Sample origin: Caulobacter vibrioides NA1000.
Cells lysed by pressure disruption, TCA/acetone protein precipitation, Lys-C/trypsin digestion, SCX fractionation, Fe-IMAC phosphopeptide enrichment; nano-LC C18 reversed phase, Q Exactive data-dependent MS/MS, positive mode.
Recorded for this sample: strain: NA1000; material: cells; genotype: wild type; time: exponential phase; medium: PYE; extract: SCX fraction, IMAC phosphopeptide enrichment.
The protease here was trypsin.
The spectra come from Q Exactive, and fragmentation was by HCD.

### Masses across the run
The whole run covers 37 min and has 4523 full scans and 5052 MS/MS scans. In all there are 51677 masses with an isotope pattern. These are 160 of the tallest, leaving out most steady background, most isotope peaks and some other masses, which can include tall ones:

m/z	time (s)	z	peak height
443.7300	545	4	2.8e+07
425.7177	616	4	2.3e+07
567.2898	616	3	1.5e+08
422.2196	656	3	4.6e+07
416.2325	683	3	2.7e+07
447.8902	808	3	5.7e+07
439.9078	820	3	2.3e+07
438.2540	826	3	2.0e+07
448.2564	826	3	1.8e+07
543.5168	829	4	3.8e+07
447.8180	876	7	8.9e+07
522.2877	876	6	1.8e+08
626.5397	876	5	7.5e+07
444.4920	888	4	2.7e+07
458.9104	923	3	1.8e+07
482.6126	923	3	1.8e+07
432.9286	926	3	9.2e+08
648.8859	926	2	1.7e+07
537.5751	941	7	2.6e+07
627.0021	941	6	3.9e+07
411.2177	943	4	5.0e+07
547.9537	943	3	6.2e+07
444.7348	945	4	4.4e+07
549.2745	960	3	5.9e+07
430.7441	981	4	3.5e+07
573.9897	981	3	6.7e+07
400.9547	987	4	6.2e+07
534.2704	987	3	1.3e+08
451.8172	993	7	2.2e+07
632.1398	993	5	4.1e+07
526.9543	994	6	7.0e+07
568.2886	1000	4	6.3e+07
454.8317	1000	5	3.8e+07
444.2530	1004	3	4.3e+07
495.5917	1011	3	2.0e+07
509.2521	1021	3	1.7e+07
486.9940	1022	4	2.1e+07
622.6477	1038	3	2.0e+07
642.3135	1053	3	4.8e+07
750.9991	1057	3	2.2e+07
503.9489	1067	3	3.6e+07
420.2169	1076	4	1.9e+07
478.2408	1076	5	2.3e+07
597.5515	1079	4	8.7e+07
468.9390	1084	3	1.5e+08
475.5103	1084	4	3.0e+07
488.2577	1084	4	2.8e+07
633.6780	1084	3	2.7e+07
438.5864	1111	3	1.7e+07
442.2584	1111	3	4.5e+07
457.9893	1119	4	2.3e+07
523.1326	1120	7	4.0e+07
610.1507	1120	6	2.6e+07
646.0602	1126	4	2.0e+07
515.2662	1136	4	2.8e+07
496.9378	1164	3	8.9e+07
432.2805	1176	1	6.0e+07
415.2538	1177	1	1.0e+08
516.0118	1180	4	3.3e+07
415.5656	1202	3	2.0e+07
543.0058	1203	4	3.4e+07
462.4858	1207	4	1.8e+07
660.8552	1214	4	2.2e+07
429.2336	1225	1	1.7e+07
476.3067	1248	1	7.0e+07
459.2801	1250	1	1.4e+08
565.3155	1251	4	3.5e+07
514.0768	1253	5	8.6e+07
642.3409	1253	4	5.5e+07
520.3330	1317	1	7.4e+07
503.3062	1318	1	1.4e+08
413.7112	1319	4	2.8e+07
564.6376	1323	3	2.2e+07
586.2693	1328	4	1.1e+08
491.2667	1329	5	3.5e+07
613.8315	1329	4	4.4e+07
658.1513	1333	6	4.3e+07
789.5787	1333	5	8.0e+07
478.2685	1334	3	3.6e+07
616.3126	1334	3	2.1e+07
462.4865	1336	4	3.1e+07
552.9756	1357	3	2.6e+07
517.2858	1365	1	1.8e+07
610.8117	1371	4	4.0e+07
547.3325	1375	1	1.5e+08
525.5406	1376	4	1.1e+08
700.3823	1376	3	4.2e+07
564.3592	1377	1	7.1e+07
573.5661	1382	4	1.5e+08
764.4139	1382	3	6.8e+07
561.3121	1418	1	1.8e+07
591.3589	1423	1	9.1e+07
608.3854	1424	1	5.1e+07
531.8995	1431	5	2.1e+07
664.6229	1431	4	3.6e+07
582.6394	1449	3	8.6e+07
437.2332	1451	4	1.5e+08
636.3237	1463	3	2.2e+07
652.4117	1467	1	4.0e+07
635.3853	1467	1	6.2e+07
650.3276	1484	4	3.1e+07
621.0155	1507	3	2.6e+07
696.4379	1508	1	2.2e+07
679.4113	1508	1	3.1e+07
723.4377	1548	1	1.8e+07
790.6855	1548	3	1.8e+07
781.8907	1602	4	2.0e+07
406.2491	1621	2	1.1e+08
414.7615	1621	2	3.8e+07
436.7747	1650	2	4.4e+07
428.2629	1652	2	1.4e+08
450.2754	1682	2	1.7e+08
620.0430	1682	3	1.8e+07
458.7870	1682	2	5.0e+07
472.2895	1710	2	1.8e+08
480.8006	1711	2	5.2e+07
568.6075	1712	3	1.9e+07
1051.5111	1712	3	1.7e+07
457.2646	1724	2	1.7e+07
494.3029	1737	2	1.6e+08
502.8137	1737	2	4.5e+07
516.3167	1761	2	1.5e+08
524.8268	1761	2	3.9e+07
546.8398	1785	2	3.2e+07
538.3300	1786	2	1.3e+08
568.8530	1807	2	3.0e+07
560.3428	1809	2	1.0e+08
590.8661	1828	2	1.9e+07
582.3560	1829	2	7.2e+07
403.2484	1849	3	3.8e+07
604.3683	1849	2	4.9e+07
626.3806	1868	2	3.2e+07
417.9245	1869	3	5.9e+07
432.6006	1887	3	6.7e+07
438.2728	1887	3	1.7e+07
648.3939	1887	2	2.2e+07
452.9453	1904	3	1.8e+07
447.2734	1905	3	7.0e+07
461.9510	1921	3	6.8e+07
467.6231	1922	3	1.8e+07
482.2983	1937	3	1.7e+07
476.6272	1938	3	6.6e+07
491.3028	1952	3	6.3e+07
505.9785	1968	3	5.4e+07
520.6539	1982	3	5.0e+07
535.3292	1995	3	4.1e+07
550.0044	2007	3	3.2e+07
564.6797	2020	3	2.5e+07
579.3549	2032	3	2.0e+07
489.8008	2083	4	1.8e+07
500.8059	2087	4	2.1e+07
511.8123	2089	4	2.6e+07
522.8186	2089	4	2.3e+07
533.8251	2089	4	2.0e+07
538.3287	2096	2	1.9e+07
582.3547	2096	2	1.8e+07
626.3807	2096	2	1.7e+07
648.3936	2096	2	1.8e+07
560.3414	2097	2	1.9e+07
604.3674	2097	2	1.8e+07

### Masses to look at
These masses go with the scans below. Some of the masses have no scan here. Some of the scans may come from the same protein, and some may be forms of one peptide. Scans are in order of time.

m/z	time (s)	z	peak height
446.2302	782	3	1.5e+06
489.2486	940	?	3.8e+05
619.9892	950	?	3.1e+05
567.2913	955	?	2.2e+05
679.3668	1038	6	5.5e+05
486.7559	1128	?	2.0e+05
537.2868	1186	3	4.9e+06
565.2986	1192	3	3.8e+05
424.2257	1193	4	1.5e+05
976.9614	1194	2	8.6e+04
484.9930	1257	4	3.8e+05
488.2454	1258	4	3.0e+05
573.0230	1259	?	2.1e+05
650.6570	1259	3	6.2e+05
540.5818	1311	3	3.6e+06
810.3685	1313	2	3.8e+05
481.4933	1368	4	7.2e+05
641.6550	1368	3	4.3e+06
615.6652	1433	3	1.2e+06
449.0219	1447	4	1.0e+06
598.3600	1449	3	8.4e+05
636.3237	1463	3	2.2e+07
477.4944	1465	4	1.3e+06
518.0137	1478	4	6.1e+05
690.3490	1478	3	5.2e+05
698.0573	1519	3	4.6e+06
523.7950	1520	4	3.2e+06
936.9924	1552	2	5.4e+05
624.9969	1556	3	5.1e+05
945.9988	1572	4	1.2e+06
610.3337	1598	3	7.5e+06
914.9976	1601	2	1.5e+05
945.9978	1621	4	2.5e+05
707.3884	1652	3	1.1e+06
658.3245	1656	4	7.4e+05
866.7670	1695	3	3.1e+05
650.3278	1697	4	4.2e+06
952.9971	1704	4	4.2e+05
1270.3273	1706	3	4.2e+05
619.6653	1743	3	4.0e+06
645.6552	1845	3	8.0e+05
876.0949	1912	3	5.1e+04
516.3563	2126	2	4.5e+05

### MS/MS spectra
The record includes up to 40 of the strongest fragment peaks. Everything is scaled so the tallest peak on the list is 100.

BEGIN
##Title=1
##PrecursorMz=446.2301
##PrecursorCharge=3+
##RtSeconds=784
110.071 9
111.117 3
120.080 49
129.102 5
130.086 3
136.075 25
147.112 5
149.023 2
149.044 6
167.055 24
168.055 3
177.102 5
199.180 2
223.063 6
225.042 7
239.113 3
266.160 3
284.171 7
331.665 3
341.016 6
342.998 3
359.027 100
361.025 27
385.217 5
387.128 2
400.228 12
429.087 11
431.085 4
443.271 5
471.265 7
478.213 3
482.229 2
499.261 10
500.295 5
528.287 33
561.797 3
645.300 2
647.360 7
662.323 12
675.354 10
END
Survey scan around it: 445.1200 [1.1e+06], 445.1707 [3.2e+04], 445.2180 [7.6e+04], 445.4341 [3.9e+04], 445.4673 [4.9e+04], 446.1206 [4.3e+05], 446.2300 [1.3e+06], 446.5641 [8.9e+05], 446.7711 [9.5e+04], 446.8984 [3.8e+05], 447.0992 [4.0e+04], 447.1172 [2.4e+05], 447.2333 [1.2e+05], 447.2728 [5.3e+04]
Best hit: RVSGAGFYNTHK
Confidence in the match: very high
Labelled peaks:
110.071 imm(H)
120.080 b2-NH3^2
129.102 y1-H2O
130.086 y1-NH3
136.075 imm(Y)
147.112 y1
239.113 internal-TH
266.160 y2-H2O
284.171 y2
331.665 y5^2
385.217 y3
400.228 b4
443.271 a5
471.265 b5
482.229 y4-NH3
499.261 y4
500.295 a6
528.287 b6
645.300 y5-NH3
647.360 a7
662.323 y5
675.354 b7

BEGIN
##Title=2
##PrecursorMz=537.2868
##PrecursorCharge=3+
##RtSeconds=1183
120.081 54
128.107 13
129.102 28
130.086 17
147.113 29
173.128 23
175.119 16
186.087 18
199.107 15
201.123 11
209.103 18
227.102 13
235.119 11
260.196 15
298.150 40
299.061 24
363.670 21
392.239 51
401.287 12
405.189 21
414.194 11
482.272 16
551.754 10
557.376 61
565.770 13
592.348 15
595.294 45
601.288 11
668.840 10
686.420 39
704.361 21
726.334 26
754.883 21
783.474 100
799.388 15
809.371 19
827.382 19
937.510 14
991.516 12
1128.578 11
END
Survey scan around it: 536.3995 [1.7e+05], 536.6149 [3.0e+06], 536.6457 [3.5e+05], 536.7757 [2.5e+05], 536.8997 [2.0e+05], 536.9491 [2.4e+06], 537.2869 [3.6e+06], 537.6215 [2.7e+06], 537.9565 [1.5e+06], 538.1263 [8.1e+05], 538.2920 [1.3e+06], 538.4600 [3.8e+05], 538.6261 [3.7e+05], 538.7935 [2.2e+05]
Best hit: ARHTEMTPEGVLLR
Confidence in the match: very high
Labelled peaks:
175.119 y1
199.107 internal-TP
227.102 internal-PE
298.150 b5^2
363.670 b6^2
392.239 y7^2
401.287 y3
405.189 b7-H2O^2
414.194 b7^2
557.376 y5
595.294 b5
686.420 y6
726.334 b6
783.474 y7
799.388 a7
809.371 b7-H2O
827.382 b7

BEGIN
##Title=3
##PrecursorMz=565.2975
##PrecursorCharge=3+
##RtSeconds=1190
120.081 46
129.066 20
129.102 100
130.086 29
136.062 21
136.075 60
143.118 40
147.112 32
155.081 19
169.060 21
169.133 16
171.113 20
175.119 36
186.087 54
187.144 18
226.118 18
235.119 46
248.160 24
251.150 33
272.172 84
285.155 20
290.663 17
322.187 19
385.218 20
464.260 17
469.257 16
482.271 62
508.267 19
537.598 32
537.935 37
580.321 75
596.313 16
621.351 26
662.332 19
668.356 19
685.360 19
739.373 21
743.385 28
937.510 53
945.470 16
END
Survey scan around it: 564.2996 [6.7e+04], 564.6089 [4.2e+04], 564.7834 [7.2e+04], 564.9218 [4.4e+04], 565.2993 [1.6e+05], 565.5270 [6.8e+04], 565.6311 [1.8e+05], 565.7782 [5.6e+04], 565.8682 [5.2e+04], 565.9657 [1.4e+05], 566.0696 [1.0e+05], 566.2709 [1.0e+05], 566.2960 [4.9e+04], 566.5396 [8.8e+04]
Best hit: LHAWLQTTYPQAHK
Confidence in the match: very high
Labelled peaks:
129.102 y1-H2O
130.086 y1-NH3
136.075 imm(Y)
147.112 y1
251.150 b2
290.663 y5^2
322.187 b3
508.267 b4
580.321 y5
621.351 b5
743.385 y6
945.470 y8

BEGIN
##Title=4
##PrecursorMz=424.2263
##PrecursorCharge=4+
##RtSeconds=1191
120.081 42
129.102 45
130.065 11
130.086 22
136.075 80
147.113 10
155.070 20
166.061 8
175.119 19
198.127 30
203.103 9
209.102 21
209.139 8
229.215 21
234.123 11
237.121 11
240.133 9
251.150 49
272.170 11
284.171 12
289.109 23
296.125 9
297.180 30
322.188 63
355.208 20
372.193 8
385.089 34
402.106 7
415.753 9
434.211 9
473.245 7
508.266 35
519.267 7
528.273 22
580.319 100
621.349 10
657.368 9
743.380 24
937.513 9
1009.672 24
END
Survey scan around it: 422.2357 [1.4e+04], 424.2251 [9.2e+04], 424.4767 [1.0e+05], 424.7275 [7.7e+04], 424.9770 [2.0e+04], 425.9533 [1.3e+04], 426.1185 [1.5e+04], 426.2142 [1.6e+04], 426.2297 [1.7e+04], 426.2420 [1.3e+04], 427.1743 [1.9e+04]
The same neutral mass as scan 3, at another charge and at about the same time. Shared peaks include scan 3's b2, b3, b4, b5, y1, y5 and y6.
Best hit: LHAWLQTTYPQAHK
Confidence in the match: very high
Labelled peaks:
129.102 y1-H2O
130.086 y1-NH3
136.075 imm(Y)
147.113 y1
203.103 internal-TT
209.102 internal-HA
251.150 b2
284.171 y2
322.188 b3
355.208 y3
372.193 y6^2
434.211 internal-PQAH
473.245 y8^2
508.266 b4
580.319 y5
621.349 b5
743.380 y6

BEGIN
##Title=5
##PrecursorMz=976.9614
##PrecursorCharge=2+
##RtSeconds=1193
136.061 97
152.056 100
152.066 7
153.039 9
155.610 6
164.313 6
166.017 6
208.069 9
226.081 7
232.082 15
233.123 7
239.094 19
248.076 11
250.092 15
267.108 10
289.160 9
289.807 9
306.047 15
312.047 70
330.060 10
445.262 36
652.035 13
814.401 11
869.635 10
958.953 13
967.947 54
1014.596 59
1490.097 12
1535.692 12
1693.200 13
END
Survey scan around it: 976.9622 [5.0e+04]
Best hit: unidentified

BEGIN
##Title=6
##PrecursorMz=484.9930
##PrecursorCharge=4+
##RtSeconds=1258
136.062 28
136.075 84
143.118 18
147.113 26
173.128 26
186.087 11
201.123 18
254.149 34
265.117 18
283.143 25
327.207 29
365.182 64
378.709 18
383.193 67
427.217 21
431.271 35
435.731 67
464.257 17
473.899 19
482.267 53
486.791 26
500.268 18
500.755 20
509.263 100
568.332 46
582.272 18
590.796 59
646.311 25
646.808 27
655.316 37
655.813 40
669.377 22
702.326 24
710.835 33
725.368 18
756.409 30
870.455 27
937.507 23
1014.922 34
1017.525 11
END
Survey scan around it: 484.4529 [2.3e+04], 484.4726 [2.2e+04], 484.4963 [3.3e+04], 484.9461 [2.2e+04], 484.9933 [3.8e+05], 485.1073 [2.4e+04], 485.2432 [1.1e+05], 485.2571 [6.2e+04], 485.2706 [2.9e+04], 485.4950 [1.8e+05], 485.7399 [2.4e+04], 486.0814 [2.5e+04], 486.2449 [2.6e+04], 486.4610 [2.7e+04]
Best hit: EGLTVQEYFNSTHGARK
Confidence in the match: very high
Labelled peaks:
136.075 imm(Y)
147.113 y1
173.128 internal-TV-CO
201.123 internal-TV
378.709 y7^2
383.193 b4-H2O
427.217 y8-NH3^2
431.271 y4
435.731 y8^2
482.267 b5-H2O
500.268 b5
500.755 y9-NH3^2
509.263 y9^2
568.332 y5
590.796 y10^2
646.311 y11-H2O^2
646.808 y11-NH3^2
655.316 y11^2
655.813 y11^2 13C
669.377 y6
710.835 y12-NH3^2
756.409 y7
870.455 y8
1017.525 y9

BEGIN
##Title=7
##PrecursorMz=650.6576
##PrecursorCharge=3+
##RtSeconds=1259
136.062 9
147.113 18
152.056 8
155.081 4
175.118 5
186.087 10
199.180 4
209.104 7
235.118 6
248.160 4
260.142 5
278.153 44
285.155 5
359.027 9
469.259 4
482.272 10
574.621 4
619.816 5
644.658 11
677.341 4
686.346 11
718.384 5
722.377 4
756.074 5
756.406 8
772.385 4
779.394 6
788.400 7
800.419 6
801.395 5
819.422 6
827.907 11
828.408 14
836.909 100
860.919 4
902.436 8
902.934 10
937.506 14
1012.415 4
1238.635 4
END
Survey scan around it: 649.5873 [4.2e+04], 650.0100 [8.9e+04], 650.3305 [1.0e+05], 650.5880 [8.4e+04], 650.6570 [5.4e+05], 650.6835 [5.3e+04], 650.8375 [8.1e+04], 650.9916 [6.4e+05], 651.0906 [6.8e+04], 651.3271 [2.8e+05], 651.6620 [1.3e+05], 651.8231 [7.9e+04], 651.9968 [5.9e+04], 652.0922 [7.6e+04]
Best hit: EAERLREELSGTVSDMK
Confidence in the match: high
Labelled peaks:
147.113 y1
260.142 y2-H2O
278.153 y2
644.658 precursor-H2O^3
677.341 b12-H2O^2
686.346 b12^2
779.394 b14^2
827.907 b15-H2O^2
828.408 b15-H2O^2 13C
836.909 b15^2
902.436 b16^2
902.934 b16^2 13C

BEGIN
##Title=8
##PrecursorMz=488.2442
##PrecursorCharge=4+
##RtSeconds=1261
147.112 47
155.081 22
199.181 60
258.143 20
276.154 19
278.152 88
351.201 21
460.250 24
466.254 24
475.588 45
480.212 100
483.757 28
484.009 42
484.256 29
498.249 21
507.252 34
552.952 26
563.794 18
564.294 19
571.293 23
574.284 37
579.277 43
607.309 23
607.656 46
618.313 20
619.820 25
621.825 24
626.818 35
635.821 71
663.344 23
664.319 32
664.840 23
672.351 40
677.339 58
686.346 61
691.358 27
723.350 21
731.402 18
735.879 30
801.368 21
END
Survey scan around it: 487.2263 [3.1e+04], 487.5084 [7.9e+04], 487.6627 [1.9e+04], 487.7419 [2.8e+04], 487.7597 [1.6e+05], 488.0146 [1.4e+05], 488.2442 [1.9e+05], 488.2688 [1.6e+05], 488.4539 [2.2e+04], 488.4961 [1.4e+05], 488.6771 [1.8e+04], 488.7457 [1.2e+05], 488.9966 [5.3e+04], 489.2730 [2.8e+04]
The same neutral mass as scan 7, in a different charge state and at about the same time. The peaks in common include scan 7's b12^2, y1 and y2.
Best hit: EAERLREELSGTVSDMK
Confidence in the match: very high
Labelled peaks:
147.112 y1
258.143 internal-LSG
278.152 y2
480.212 y4
498.249 b8-H2O^2
507.252 b8^2
563.794 b9^2
564.294 b9^2 13C
579.277 y5
607.309 b10^2
626.818 b11-H2O^2
635.821 b11^2
677.339 b12-H2O^2
686.346 b12^2
735.879 b13^2

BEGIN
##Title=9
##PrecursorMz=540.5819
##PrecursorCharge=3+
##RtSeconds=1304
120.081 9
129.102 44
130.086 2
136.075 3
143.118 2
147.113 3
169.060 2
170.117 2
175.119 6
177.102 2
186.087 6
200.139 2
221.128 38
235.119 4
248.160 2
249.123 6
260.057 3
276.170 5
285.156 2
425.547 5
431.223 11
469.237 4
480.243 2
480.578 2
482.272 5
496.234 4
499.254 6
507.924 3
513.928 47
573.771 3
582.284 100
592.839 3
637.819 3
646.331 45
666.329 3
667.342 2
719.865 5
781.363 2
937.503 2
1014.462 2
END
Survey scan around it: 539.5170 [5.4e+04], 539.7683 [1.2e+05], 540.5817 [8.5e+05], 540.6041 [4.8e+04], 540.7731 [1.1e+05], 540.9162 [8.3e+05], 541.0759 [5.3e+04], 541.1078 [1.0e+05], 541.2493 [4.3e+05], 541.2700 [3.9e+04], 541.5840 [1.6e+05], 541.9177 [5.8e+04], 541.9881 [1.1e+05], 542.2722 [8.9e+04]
Best hit: T[Phospho]FKPERDGLFCAR
Confidence in the match: high
Labelled peaks:
120.081 imm(F)
175.119 y1
276.170 internal-FK
431.223 y11^3
469.237 y8^2
480.243 y12^3
480.578 y12^3 13C
496.234 y4
507.924 precursor-H3PO4^3
573.771 y10-NH3^2
582.284 y10^2
637.819 y11-NH3^2
646.331 y11^2
666.329 y6
719.865 y12^2
781.363 y7

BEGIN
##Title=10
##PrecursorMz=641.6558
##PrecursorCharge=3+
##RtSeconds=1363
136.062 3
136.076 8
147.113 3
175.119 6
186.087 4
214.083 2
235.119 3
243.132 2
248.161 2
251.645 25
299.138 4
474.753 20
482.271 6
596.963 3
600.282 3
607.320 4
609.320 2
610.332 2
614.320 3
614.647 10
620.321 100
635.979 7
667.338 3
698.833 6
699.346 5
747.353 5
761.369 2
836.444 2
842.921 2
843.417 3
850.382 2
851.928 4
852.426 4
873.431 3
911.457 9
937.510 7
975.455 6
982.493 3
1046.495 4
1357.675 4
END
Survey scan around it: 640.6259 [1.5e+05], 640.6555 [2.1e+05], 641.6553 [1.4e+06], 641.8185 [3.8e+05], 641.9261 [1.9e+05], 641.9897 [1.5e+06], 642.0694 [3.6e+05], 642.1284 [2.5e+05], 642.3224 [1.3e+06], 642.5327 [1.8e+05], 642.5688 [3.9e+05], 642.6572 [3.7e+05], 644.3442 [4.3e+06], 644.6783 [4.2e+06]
Best hit: RM[Oxidation]LQESVDALFDNGRR
Confidence in the match: high
Labelled peaks:
175.119 y1
243.132 y4-NH3^2
251.645 y4^2
474.753 y8^2
600.282 y5-NH3
610.332 b5-CH4SO
620.321 precursor-CH4SO^3
635.979 precursor-NH3^3
747.353 y6-NH3
761.369 b6
911.457 b8-CH4SO
975.455 b8
982.493 b9-CH4SO
1046.495 b9
1357.675 b12-CH4SO

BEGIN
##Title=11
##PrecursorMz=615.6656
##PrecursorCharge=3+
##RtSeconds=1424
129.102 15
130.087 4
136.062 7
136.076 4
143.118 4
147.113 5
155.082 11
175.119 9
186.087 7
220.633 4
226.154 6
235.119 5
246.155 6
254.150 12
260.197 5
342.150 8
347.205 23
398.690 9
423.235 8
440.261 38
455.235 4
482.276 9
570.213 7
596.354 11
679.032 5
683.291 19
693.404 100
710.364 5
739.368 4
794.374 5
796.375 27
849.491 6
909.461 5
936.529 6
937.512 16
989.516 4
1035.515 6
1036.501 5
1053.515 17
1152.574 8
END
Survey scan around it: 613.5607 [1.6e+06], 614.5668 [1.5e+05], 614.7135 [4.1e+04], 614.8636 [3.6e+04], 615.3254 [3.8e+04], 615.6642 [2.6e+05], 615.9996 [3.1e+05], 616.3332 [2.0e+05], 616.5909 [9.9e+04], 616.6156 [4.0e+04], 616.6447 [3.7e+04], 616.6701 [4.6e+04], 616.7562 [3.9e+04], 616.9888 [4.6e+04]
Best hit: HNGGM[Oxidation]GLLLSGVPGVPPAR
Confidence in the match: very high
Labelled peaks:
155.082 internal-PG
175.119 y1
220.633 y4^2
246.155 y2
254.150 internal-GVP
342.150 b7^2
347.205 y7^2
398.690 b8^2
423.235 y4-NH3
440.261 y4
455.235 b9^2
570.213 b6
596.354 y6
683.291 b7
693.404 y7
796.375 b8
849.491 y9
909.461 b9
936.529 y10
989.516 b11-CH4SO
1035.515 b11-H2O
1053.515 b11
1152.574 b12

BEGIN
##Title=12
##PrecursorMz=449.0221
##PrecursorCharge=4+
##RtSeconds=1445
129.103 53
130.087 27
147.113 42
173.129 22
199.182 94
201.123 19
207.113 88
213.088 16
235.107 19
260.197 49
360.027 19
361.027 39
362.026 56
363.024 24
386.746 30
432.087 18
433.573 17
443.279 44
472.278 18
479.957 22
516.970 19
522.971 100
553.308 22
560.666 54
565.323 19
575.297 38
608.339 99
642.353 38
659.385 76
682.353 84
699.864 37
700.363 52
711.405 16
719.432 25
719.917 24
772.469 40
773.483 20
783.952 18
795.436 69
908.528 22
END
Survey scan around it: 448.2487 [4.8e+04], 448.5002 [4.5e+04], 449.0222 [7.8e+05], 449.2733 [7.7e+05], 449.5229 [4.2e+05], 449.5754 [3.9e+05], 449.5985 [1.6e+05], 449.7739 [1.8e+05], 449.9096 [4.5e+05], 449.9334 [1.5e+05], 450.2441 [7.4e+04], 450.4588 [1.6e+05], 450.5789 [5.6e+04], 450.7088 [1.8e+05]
Best hit: LIELRAPDIIIRNEK
Confidence in the match: very high
Labelled peaks:
129.103 y1-H2O
130.087 y1-NH3
147.113 y1
199.182 a2
443.279 y7^2
479.957 y12^3
522.971 y13^3
560.666 y14^3
642.353 y5-NH3
659.385 y5
719.432 y12^2
772.469 y6
783.952 y13^2
908.528 b8

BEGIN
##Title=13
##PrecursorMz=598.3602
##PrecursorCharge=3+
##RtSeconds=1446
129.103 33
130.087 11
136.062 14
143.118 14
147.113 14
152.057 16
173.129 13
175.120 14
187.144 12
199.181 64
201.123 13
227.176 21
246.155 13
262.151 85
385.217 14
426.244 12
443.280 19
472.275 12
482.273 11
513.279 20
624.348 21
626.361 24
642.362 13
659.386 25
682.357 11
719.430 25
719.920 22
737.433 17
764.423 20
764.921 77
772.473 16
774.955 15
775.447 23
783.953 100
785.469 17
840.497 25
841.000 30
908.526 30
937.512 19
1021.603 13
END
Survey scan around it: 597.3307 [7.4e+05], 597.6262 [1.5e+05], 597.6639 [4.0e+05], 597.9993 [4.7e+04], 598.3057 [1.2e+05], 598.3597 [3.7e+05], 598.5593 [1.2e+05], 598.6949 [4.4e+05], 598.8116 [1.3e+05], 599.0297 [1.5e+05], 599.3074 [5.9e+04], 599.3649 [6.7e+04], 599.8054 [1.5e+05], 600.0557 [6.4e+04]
The same neutral mass as scan 12, at another charge and at about the same time. Recurring here: scan 12's b8, y1, y5, y6, y7^2, y12^2 and y13^2.
Best hit: LIELRAPDIIIRNEK
Confidence in the match: very high
Labelled peaks:
129.103 y1-H2O
130.087 y1-NH3
147.113 y1
199.181 a2
227.176 b2
443.280 y7^2
513.279 internal-IRNE
642.362 y5-NH3
659.386 y5
719.430 y12^2
772.473 y6
774.955 y13-H2O^2
775.447 y13-NH3^2
783.953 y13^2
840.497 y14^2
841.000 y14^2 13C
908.526 b8
1021.603 b9

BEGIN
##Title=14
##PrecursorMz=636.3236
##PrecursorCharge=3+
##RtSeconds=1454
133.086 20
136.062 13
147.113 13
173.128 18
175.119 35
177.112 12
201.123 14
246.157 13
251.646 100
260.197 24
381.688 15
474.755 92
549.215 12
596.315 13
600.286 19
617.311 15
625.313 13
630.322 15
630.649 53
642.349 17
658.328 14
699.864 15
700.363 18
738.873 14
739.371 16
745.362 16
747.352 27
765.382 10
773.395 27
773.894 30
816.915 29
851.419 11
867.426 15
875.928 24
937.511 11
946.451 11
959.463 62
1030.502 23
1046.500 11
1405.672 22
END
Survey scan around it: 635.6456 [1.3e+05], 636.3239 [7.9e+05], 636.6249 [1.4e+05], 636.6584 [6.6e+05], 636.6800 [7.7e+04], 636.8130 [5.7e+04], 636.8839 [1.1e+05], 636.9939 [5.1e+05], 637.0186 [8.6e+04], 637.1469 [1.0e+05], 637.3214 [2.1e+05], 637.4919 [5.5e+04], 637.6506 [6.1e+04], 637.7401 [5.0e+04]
Against scan 10, the neutral mass is about 16.00 Da lighter. The peaks in common include scan 10's y1, y4^2 and y8^2. Shifted by that mass: scan 10's b6 to 745.362, b8 to 959.463, b9 to 1030.502.
Best hit: RMLQESVDALFDNGRR
Confidence in the match: very high
Labelled peaks:
175.119 y1
201.123 b3^2
251.646 y4^2
474.755 y8^2
600.286 y5-NH3
617.311 y5
625.313 y11^2
630.322 precursor-H2O^3
630.649 precursor-NH3^3
658.328 b5
745.362 b6
747.352 y6-NH3
867.426 y15-NH3^2
875.928 y15^2
959.463 b8
1030.502 b9
1046.500 y9-NH3
1405.672 b12

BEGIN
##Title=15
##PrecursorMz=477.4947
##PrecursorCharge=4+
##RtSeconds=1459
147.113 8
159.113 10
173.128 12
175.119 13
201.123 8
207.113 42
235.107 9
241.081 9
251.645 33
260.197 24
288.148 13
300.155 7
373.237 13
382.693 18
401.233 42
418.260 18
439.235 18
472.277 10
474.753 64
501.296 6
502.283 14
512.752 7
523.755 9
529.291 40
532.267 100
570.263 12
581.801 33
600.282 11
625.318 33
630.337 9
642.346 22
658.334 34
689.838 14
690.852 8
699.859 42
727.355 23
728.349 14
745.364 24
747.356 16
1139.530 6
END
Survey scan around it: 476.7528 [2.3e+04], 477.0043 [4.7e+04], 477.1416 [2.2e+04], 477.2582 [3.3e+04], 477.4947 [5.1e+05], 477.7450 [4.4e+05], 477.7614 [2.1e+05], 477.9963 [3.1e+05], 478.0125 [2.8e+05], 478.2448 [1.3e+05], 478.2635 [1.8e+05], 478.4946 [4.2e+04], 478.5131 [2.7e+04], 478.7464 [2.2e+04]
Same neutral mass as scan 14, in a different charge state and at about the same time. Recurring here: that scan's b5, b6, y1, y4^2, y8^2 and y11^2.
Best hit: RMLQESVDALFDNGRR
Confidence in the match: very high
Labelled peaks:
175.119 y1
251.645 y4^2
288.148 b2
300.155 y5-H2O^2
373.237 a3
382.693 y6^2
401.233 b3
439.235 y7^2
474.753 y8^2
501.296 a4
502.283 y4
523.755 y9-NH3^2
529.291 b4
532.267 y9^2
581.801 y10^2
600.282 y5-NH3
625.318 y11^2
630.337 a5
658.334 b5
689.838 y12^2
727.355 b6-H2O
745.364 b6
747.356 y6-NH3

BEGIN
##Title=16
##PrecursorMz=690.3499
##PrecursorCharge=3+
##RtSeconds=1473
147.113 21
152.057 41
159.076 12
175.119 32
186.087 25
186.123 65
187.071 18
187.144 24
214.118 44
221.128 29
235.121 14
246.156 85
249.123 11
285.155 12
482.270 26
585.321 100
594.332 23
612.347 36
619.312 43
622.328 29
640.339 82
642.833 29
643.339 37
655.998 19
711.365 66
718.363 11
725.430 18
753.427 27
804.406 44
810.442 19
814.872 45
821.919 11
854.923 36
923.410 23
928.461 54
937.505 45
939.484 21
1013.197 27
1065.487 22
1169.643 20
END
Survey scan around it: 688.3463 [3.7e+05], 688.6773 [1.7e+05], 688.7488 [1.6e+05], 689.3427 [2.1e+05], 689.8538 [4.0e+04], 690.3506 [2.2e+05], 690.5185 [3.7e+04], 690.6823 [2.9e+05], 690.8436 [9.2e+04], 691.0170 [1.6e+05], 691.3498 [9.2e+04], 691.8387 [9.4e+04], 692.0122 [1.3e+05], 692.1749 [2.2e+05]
Best hit: NVFTWHDPAALVGGGESRR
Confidence in the match: high
Labelled peaks:
159.076 internal-GE-CO
175.119 y1
186.123 a2
187.071 internal-GE
214.118 b2
221.128 internal-FT-CO
249.123 internal-FT
585.321 y12^2
619.312 y17^3
642.833 y13^2
643.339 y13^2 13C
711.365 y14^2
718.363 y7
804.406 y15^2
854.923 y16^2
928.461 y17^2
1169.643 y12

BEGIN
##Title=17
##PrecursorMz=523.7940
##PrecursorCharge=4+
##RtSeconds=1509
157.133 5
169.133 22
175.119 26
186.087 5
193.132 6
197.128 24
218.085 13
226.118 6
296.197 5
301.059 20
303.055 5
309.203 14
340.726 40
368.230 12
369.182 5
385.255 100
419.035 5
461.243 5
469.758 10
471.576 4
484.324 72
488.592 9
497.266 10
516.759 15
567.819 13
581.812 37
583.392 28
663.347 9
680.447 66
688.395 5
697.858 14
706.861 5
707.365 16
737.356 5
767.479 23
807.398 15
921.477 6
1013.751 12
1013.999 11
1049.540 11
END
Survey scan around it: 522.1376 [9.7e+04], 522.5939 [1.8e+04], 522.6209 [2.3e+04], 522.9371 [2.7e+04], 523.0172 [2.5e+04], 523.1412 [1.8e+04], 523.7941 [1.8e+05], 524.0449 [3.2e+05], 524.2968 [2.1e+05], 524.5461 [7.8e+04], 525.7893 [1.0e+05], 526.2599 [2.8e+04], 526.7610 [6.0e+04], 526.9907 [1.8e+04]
Best hit: NKIEDHLAQIYSPVVPLR
Confidence in the match: very high
Labelled peaks:
169.133 internal-PV-CO
175.119 y1
193.132 y3^2
197.128 internal-PV
226.118 b2-NH3
296.197 internal-PVV
340.726 y6^2
368.230 y3-NH3
369.182 b6^2
385.255 y3
461.243 b8^2
471.576 b12^3
484.324 y4
516.759 b9-NH3^2
581.812 b10^2
583.392 y5
663.347 b11^2
680.447 y6
697.858 b12-H2O^2
706.861 b12^2
737.356 b6
767.479 y7
921.477 b8
1049.540 b9

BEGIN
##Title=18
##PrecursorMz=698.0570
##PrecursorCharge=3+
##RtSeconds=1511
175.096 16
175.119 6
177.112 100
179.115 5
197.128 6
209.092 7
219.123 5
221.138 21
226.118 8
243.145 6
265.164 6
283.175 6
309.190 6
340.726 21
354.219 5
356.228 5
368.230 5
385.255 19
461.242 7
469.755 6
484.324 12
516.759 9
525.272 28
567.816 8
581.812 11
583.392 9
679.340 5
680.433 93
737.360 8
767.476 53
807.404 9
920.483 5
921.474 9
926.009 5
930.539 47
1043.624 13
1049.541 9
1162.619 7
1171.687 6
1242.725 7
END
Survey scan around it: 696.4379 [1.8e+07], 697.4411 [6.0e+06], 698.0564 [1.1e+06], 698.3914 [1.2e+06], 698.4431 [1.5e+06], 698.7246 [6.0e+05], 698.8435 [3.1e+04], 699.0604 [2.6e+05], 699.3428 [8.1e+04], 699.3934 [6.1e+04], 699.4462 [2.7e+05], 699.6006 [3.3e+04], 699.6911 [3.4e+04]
Same neutral mass as scan 17, at another charge and at about the same time. The peaks in common include scan 17's b9, b10^2, y1, y3, y4, y5, y6^2 and y7.
Best hit: NKIEDHLAQIYSPVVPLR
Confidence in the match: very high
Labelled peaks:
175.119 y1
197.128 internal-PV
226.118 b2-NH3
243.145 b2
340.726 y6^2
356.228 b3
368.230 y3-NH3
385.255 y3
461.242 b8^2
484.324 y4
516.759 b9-NH3^2
525.272 b9^2
581.812 b10^2
583.392 y5
737.360 b6
767.476 y7
921.474 b8
930.539 y8
1043.624 y9
1049.541 b9
1162.619 b10
1171.687 y10
1242.725 y11

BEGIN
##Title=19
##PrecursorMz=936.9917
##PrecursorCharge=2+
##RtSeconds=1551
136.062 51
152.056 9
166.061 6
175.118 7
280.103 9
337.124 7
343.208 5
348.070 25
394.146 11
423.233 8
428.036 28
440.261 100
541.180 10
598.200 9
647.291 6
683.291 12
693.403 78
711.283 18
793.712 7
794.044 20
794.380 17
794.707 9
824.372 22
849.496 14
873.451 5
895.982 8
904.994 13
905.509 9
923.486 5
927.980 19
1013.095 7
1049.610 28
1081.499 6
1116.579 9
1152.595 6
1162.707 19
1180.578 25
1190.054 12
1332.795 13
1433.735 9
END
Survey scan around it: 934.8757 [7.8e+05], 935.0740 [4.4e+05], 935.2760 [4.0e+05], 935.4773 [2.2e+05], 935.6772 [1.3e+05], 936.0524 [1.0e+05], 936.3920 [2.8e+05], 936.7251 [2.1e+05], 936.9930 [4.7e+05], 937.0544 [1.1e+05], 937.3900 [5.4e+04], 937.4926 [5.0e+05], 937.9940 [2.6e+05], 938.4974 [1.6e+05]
Compared with scan 11, this peptide measures about 27.99 Da heavier. Recurring here: scan 11's y1, y4, y7 and y9. Shifted by that mass: that scan's b6 to 598.200, b7 to 711.283, b8 to 824.372, b11 to 1081.499, b12 to 1180.578.
Best hit: [Formyl]-HNGGM[Oxidation]GLLLSGVPGVPPAR
Confidence in the match: high
Labelled peaks:
166.061 b1
175.118 y1
280.103 b2
337.124 b3
343.208 y3
394.146 b4
423.233 y4-NH3
440.261 y4
541.180 b5
598.200 b6
647.291 b7-CH4SO
683.291 a7
693.403 y7
711.283 b7
824.372 b8
849.496 y9
873.451 b9-CH4SO
904.994 precursor-CH4SO^2
927.980 precursor-H2O^2
1049.610 y11
1081.499 b11
1116.579 b12-CH4SO
1180.578 b12
1332.795 y14

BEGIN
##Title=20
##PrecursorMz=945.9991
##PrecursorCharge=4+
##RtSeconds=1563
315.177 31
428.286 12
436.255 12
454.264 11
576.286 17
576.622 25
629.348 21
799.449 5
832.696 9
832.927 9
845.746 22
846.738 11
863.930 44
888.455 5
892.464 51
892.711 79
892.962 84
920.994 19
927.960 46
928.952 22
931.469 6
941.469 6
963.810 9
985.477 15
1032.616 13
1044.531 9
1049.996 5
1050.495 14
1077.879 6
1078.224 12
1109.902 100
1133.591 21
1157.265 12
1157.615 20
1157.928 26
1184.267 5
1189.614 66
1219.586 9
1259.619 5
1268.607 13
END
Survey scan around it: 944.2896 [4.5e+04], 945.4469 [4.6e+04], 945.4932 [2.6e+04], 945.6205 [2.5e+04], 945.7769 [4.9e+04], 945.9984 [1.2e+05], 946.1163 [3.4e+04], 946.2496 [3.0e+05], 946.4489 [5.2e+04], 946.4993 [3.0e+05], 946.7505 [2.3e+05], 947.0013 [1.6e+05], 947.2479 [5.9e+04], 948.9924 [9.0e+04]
Best hit: TLPAAPVEIVRVPPEIEDGAPNGYAQAPALDGSRPGR
Confidence in the match: high
Labelled peaks:
315.177 y6^2
436.255 b5-H2O
454.264 b5
576.286 y17^3
576.622 y17^3 13C
629.348 y6
845.746 y25^3
863.930 y17^2
892.464 y35^4
892.711 y35^4 13C
892.962 y35^4 13C2
927.960 y19^2
963.810 y28^3
985.477 y20^2
1044.531 y30^3
1049.996 y21^2
1109.902 y32^3
1133.591 b22^2
1157.265 y34^3
1189.614 y35^3
1219.586 y24^2

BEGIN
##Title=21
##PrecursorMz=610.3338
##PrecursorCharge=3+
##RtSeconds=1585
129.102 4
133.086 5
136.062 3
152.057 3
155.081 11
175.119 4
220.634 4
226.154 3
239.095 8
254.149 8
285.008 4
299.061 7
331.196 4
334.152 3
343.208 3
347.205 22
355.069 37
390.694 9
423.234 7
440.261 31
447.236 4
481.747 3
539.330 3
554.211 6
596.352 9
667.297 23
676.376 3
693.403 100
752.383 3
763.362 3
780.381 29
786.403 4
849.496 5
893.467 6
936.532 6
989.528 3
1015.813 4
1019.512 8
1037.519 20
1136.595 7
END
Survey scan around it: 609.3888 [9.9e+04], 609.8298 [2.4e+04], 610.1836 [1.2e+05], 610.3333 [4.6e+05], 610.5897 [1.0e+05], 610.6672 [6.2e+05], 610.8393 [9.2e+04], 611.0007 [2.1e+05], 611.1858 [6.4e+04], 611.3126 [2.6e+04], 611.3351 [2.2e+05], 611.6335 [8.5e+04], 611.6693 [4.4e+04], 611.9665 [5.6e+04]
Against scan 11, the neutral mass is about 16.00 Da lighter. Shared peaks include that scan's y1, y4, y4^2, y6, y7, y7^2, y9 and y10. Shifted by that mass, divided by the ion's charge: that scan's b6 to 554.211, b7 to 667.297, b7^2 to 334.152, b8 to 780.381, b8^2 to 390.694.
Best hit: HNGGMGLLLSGVPGVPPAR
Confidence in the match: very high
Labelled peaks:
155.081 internal-PG
175.119 y1
220.634 y4^2
254.149 internal-GVP
334.152 b7^2
343.208 y3
347.205 y7^2
390.694 b8^2
423.234 y4-NH3
440.261 y4
447.236 b9^2
481.747 b10-H2O^2
539.330 y5
554.211 b6
596.352 y6
667.297 b7
676.376 y7-NH3
693.403 y7
752.383 a8
763.362 b8-NH3
780.381 b8
849.496 y9
893.467 b9
936.532 y10
1019.512 b11-H2O
1037.519 b11
1136.595 b12

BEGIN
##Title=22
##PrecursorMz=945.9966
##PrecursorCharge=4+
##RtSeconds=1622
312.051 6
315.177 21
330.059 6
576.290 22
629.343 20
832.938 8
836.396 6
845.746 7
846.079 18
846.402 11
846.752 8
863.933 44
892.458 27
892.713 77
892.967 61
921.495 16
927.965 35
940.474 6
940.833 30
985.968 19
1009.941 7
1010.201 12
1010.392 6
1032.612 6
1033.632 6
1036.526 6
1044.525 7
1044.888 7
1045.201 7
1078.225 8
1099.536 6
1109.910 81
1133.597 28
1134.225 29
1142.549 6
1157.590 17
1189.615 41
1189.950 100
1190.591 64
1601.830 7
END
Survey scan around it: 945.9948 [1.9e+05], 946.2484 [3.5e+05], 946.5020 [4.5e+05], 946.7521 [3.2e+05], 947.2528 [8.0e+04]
The same precursor as scan 20. Recurring here: scan 20's y17^2, y17^3, y19^2, y25^3, y30^3, y32^3, y35^3 and y35^4.
Best hit: TLPAAPVEIVRVPPEIEDGAPNGYAQAPALDGSRPGR
Confidence in the match: low
Labelled peaks:
315.177 y6^2
576.290 y17^3
629.343 y6
845.746 y25^3
846.079 y25^3 13C
863.933 y17^2
892.458 y35^4
892.713 y35^4 13C
892.967 y35^4 13C2
927.965 y19^2
1044.525 y30^3
1109.910 y32^3
1133.597 b22^2
1189.615 y35^3
1189.950 y35^3 13C

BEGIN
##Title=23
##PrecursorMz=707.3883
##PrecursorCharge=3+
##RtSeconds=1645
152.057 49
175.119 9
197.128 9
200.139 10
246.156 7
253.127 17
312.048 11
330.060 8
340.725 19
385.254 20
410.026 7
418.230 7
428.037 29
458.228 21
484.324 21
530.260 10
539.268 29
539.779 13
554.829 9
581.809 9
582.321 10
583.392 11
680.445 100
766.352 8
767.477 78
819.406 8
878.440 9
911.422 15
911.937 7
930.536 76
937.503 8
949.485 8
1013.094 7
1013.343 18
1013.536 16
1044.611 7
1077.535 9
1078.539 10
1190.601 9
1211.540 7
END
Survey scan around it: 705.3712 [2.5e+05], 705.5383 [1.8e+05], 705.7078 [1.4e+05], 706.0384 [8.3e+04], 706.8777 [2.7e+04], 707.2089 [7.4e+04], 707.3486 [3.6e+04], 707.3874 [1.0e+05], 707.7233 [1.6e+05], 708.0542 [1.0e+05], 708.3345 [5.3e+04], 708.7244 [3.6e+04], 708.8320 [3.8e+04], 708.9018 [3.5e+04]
Relative to scan 18, the neutral mass is about 27.99 Da heavier. Recurring here: that scan's y1, y3, y4, y5, y6^2, y7 and y8. Moved by the same mass, divided by the ion's charge: scan 18's b8 to 949.485, b9 to 1077.535, b9^2 to 539.268, b10 to 1190.601.
Best hit: [Formyl]-NKIEDHLAQIYSPVVPLR
Confidence in the match: moderate
Next best: NK[Formyl]IEDHLAQIYSPVVPLR [very low]
Too few site-determining ions to place the modification firmly.
Labelled peaks (top candidate):
175.119 y1
197.128 internal-PV
253.127 b2-H2O
340.725 y6^2
385.254 y3
484.324 y4
530.260 b9-H2O^2
539.268 b9^2
583.392 y5
680.445 y6
767.477 y7
878.440 b7
930.536 y8
949.485 b8
1077.535 b9
1078.539 b9 13C
1190.601 b10

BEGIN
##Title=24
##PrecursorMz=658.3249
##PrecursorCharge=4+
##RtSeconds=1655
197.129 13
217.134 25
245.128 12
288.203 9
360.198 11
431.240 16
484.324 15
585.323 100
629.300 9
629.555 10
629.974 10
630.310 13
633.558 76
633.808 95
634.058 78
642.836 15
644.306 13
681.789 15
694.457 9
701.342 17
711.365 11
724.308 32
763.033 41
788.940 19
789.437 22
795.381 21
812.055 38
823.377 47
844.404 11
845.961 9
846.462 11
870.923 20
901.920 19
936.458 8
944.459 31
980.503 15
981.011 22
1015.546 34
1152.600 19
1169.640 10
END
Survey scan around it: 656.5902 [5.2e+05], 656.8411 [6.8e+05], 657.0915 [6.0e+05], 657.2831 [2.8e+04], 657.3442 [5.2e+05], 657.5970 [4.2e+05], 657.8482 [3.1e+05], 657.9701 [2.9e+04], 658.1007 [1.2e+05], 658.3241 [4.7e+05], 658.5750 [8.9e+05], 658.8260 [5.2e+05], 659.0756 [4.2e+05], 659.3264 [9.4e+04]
Best hit: VPFGENVFTW[Dioxidation]HDPAALVGGGESRR
Confidence in the match: low
Labelled peaks:
197.129 b2
585.323 y12^2
629.974 y17^3
630.310 y17^3 13C
633.558 y23^4
633.808 y23^4 13C
634.058 y23^4 13C2
642.836 y13^2
644.306 b6
711.365 y14^2
763.033 y21^3
812.055 y22^3
844.404 y23^3
870.923 y16^2
944.459 y17^2
1169.640 y12

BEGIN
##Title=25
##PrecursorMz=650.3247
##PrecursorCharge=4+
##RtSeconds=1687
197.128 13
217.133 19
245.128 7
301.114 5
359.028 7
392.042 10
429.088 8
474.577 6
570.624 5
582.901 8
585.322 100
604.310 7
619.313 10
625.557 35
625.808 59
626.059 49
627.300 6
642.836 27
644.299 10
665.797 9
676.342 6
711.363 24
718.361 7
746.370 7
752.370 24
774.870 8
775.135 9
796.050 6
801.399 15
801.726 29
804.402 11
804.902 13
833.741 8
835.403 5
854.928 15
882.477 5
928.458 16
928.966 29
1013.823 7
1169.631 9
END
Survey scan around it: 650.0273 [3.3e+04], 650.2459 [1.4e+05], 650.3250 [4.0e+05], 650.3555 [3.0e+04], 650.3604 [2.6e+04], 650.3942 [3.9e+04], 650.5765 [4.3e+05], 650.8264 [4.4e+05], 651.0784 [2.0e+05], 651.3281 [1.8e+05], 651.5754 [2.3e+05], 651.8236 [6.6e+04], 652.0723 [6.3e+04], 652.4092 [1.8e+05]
Relative to scan 16, the neutral mass is about 529.24 Da heavier. Recurring here: scan 16's y12, y12^2, y13^2, y14^2, y15^2, y16^2, y17^2 and y17^3.
Best hit: VPFGENVFTWHDPAALVGGGESRR
Confidence in the match: very high
Labelled peaks:
197.128 b2
217.133 internal-PF-CO
245.128 internal-PF
301.114 internal-GEN
474.577 y14^3
585.322 y12^2
604.310 y5
619.313 y17^3
625.557 y23^4
625.808 y23^4 13C
626.059 y23^4 13C2
642.836 y13^2
644.299 b6
711.363 y14^2
718.361 y7
752.370 y21^3
801.399 y22^3
801.726 y22^3 13C
804.402 y15^2
804.902 y15^2 13C
833.741 y23^3
854.928 y16^2
928.458 y17^2
928.966 y17^2 13C
1169.631 y12

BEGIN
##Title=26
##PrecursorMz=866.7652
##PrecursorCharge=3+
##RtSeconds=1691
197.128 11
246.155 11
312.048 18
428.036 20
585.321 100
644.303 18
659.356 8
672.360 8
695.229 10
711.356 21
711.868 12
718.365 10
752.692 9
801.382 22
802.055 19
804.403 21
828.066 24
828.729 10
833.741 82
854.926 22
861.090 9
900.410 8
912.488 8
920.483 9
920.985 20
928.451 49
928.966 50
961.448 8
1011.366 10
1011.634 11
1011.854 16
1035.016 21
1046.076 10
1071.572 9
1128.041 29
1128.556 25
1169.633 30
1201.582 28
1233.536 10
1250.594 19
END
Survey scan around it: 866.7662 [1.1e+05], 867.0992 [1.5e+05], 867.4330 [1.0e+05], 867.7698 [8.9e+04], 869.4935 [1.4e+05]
Same neutral mass as scan 25, at another charge and at about the same time. The peaks in common include that scan's b2, b6, y12, y12^2, y15^2, y16^2 and y23^3.
Best hit: VPFGENVFTWHDPAALVGGGESRR
Confidence in the match: high
Labelled peaks:
197.128 b2
585.321 y12^2
644.303 b6
804.403 y15^2
833.741 y23^3
854.926 y16^2
861.090 precursor-NH3^3
1035.016 y19^2
1128.041 y21^2
1169.633 y12
1201.582 y22^2

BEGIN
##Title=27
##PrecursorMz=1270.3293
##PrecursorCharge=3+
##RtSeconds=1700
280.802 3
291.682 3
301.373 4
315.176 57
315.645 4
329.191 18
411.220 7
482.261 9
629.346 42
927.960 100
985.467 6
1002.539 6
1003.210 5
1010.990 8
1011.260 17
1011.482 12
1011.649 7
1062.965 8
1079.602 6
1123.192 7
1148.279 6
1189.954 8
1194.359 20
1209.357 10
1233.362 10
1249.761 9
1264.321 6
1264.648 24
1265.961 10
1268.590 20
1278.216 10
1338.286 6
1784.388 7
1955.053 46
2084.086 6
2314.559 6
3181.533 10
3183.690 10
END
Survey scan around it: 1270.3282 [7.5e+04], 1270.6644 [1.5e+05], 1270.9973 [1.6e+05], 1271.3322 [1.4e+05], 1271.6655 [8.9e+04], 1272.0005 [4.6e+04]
Best hit: [Formyl]-TLPAAPVEIVRVPPEIEDGAPNGYAQAPALDGSRPGR
Confidence in the match: very low
Labelled peaks:
315.176 y6^2
329.191 y3
411.220 b4
482.261 b5
629.346 y6
927.960 y19^2
985.467 y20^2
1264.321 precursor-H2O^3
1264.648 precursor-NH3^3
1955.053 b18

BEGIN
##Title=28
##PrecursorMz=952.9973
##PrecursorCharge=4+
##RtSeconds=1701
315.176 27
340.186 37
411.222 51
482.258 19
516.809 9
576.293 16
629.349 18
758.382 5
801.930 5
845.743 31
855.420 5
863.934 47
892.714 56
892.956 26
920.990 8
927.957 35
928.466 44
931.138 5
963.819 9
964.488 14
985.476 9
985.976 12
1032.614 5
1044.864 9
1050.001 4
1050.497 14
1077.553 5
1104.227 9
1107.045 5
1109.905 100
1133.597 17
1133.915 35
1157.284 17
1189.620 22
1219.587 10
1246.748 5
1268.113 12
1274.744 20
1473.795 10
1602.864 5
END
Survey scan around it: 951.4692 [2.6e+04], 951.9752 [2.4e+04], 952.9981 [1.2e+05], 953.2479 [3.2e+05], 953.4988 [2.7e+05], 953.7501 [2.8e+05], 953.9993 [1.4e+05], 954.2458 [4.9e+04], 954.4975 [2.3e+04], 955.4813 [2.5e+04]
Best hit: [Formyl]-TLPAAPVEIVRVPPEIEDGAPNGYAQAPALDGSRPGR
Confidence in the match: low
Labelled peaks:
315.176 y6^2
340.186 b3
411.222 b4
482.258 b5
576.293 y17^3
629.349 y6
758.382 y15^2
845.743 y25^3
855.420 y17-NH3^2
863.934 y17^2
927.957 y19^2
928.466 y19^2 13C
963.819 y28^3
985.476 y20^2
985.976 y20^2 13C
1050.001 y21^2
1077.553 y31^3
1109.905 y32^3
1133.597 y33^3
1157.284 y34^3
1189.620 y35^3
1219.587 y24^2
1246.748 a12
1268.113 y25^2
1274.744 b12

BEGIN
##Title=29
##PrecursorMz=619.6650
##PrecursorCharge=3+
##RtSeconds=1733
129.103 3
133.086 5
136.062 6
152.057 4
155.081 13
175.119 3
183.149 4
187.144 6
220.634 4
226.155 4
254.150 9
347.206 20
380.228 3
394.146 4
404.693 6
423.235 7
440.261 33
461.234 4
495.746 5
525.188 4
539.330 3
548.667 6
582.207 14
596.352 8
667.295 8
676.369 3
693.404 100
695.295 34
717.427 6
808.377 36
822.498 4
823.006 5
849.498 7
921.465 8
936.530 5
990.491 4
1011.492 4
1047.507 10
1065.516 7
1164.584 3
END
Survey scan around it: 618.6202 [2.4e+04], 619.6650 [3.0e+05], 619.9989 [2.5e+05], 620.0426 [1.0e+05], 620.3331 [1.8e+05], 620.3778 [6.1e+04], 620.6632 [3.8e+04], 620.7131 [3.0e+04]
Against scan 19, this peptide measures about 16.00 Da lighter. Recurring here: that scan's b4, y1, y4, y7 and y9. Moved by the same mass: scan 19's b5 to 525.188, b6 to 582.207, b7 to 695.295, b8 to 808.377, b11 to 1065.516.
Best hit: [Formyl]-HNGGMGLLLSGVPGVPPAR
Confidence in the match: moderate
Labelled peaks:
155.081 internal-PG
175.119 y1
220.634 y4^2
254.150 internal-GVP
347.206 y7^2
394.146 b4
404.693 b8^2
423.235 y4-NH3
440.261 y4
461.234 b9^2
495.746 b10-H2O^2
525.188 b5
539.330 y5
582.207 b6
596.352 y6
667.295 a7
693.404 y7
695.295 b7
808.377 b8
849.498 y9
921.465 b9
936.530 y10
990.491 b10-H2O
1047.507 b11-H2O
1065.516 b11
1164.584 b12

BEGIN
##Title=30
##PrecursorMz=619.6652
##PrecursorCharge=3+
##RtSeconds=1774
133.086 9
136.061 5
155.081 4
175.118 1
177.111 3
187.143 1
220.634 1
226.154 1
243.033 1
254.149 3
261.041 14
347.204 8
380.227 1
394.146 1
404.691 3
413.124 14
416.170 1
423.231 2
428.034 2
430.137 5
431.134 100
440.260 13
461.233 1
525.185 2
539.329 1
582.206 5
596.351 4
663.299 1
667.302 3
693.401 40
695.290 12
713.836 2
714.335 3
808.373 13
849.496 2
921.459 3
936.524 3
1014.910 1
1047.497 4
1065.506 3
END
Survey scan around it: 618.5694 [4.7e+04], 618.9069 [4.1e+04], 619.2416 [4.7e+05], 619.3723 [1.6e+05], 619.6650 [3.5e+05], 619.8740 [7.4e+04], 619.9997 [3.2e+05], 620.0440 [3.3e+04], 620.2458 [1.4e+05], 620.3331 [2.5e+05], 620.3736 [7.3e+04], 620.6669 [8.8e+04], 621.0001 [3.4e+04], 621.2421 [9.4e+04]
Compared with scan 19, this peptide measures about 16.00 Da lighter. Recurring here: that scan's b4, y1, y4, y7 and y9. Shifted by that mass: that scan's b5 to 525.185, b6 to 582.206, b7 to 695.290, b8 to 808.373, b11 to 1065.506.
Best hit: [Formyl]-HNGGMGLLLSGVPGVPPAR
Confidence in the match: moderate
Labelled peaks:
155.081 internal-PG
175.118 y1
220.634 y4^2
254.149 internal-GVP
347.204 y7^2
394.146 b4
404.691 b8^2
423.231 y4-NH3
440.260 y4
461.233 b9^2
525.185 b5
539.329 y5
582.206 b6
596.351 y6
693.401 y7
695.290 b7
808.373 b8
849.496 y9
921.459 b9
936.524 y10
1047.497 b11-H2O
1065.506 b11

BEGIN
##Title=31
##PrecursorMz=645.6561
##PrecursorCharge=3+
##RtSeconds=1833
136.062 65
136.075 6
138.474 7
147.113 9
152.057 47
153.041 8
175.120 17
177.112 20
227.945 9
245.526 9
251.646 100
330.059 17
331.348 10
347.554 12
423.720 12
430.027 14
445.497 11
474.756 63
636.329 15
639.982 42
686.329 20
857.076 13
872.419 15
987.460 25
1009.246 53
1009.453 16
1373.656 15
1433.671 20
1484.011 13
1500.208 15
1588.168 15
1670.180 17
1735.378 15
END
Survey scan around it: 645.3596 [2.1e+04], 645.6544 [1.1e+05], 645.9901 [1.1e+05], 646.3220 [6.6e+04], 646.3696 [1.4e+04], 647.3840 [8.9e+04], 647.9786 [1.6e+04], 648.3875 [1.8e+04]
Best hit: [Formyl]-RMLQESVDALFDNGRR
Confidence in the match: very low
Labelled peaks:
175.120 y1
251.646 y4^2
474.756 y8^2
639.982 precursor-NH3^3
686.329 b5
872.419 b7
987.460 b8
1433.671 b12

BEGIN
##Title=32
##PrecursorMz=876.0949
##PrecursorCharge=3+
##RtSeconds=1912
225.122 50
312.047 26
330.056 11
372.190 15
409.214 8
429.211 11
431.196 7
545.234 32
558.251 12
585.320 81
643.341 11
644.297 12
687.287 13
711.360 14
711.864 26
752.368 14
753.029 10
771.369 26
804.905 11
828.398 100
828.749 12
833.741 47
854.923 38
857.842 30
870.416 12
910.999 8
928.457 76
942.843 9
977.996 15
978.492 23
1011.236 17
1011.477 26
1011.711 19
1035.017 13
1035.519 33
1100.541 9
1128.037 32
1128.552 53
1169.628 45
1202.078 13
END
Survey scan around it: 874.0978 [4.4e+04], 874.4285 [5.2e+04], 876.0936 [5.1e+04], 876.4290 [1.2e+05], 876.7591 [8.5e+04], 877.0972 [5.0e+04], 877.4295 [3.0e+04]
Best hit: [Formyl]-VPFGENVFTWHDPAALVGGGESRR
Confidence in the match: low
Labelled peaks:
225.122 b2
372.190 b3
409.214 y8^2
429.211 b4
545.234 internal-PFGEN
558.251 b5
585.320 y12^2
644.297 internal-PFGENV
711.360 y14^2
752.368 y21^3
771.369 b7
833.741 y23^3
854.923 y16^2
870.416 precursor-NH3^3
928.457 y17^2
977.996 y18^2
978.492 y18^2 13C
1035.017 y19^2
1128.037 y21^2
1169.628 y12

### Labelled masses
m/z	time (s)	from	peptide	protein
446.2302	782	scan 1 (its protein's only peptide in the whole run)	RVSGAGFYNTHK	site-specific DNA-methyltransferase (adenine-specific) (A0A0H3C6A9) (rests on one peptide)
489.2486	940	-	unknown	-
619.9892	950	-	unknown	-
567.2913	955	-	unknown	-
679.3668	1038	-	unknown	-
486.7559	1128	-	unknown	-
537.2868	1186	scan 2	ARHTEMTPEGVLLR	rpoC
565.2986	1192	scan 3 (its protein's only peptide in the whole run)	LHAWLQTTYPQAHK	Carboxypeptidase S (A0A0H3C6J6) (rests on one peptide)
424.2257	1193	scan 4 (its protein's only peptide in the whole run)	LHAWLQTTYPQAHK	Carboxypeptidase S (A0A0H3C6J6) (rests on one peptide)
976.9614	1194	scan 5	unknown	-
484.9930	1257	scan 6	EGLTVQEYFNSTHGARK	rpoC
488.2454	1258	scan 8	EAERLREELSGTVSDMK	rpoC
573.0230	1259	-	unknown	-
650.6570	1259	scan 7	EAERLREELSGTVSDMK	rpoC
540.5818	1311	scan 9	T[Phospho]FKPERDGLFCAR	rpoC
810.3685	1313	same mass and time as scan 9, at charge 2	T[Phospho]FKPERDGLFCAR	rpoC
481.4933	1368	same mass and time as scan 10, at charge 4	RM[Oxidation]LQESVDALFDNGRR	rpoC
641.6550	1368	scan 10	RM[Oxidation]LQESVDALFDNGRR	rpoC
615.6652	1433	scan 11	HNGGM[Oxidation]GLLLSGVPGVPPAR	Alanine dehydrogenase (A0A0H3CC84)
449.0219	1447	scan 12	LIELRAPDIIIRNEK	rpoC
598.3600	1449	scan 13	LIELRAPDIIIRNEK	rpoC
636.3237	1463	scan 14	RMLQESVDALFDNGRR	rpoC
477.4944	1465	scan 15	RMLQESVDALFDNGRR	rpoC
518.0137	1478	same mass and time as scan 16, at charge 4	NVFTWHDPAALVGGGESRR	rne
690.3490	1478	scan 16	NVFTWHDPAALVGGGESRR	rne
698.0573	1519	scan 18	NKIEDHLAQIYSPVVPLR	rne
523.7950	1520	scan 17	NKIEDHLAQIYSPVVPLR	rne
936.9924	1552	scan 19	[Formyl]-HNGGM[Oxidation]GLLLSGVPGVPPAR	Alanine dehydrogenase (A0A0H3CC84)
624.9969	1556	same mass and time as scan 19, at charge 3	[Formyl]-HNGGM[Oxidation]GLLLSGVPGVPPAR	Alanine dehydrogenase (A0A0H3CC84)
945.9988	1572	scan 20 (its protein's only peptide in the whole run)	TLPAAPVEIVRVPPEIEDGAPNGYAQAPALDGSRPGR	DUF885 domain-containing protein (A0A0H3C9R8) (rests on one peptide)
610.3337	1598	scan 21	HNGGMGLLLSGVPGVPPAR	Alanine dehydrogenase (A0A0H3CC84)
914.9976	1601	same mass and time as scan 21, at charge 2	HNGGMGLLLSGVPGVPPAR	Alanine dehydrogenase (A0A0H3CC84)
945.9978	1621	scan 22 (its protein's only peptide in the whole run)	TLPAAPVEIVRVPPEIEDGAPNGYAQAPALDGSRPGR (uncertain)	DUF885 domain-containing protein (A0A0H3C9R8), if the peptide is right (rests on one peptide)
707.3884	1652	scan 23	[Formyl]-NKIEDHLAQIYSPVVPLR (uncertain)	rne, if the peptide is right
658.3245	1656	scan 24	VPFGENVFTW[Dioxidation]HDPAALVGGGESRR (only a guess)	rne, if the peptide is right
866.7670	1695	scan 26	VPFGENVFTWHDPAALVGGGESRR	rne
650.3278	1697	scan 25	VPFGENVFTWHDPAALVGGGESRR	rne
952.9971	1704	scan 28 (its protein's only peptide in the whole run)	[Formyl]-TLPAAPVEIVRVPPEIEDGAPNGYAQAPALDGSRPGR (only a guess)	DUF885 domain-containing protein (A0A0H3C9R8), if the peptide is right (rests on one peptide)
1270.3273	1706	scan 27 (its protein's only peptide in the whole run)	[Formyl]-TLPAAPVEIVRVPPEIEDGAPNGYAQAPALDGSRPGR (only a guess)	DUF885 domain-containing protein (A0A0H3C9R8), if the peptide is right (rests on one peptide)
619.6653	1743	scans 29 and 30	[Formyl]-HNGGMGLLLSGVPGVPPAR (uncertain)	Alanine dehydrogenase (A0A0H3CC84), if the peptide is right
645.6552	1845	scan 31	[Formyl]-RMLQESVDALFDNGRR (only a guess)	rpoC, if the peptide is right
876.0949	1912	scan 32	[Formyl]-VPFGENVFTWHDPAALVGGGESRR (only a guess)	rne, if the peptide is right
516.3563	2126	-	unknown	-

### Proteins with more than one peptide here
- Scans 2, 6, 7, 8, 9, 10, 12, 13, 14 and 15: 6 peptides of DNA-directed RNA polymerase subunit beta' (rpoC, Q9AAU1). These scans cover residues 49-61, 199-215, 284-314, 552-565 and 761-777 of its 1396 residues. Scan 31 may belong here too.
- Scans 16, 17, 18, 25 and 26: 3 peptides of Ribonuclease E (rne, A0A0H3CAR6). These scans cover residues 326-343 and 692-715 of its 898 residues. Scans 23, 24 and 32 may belong here too.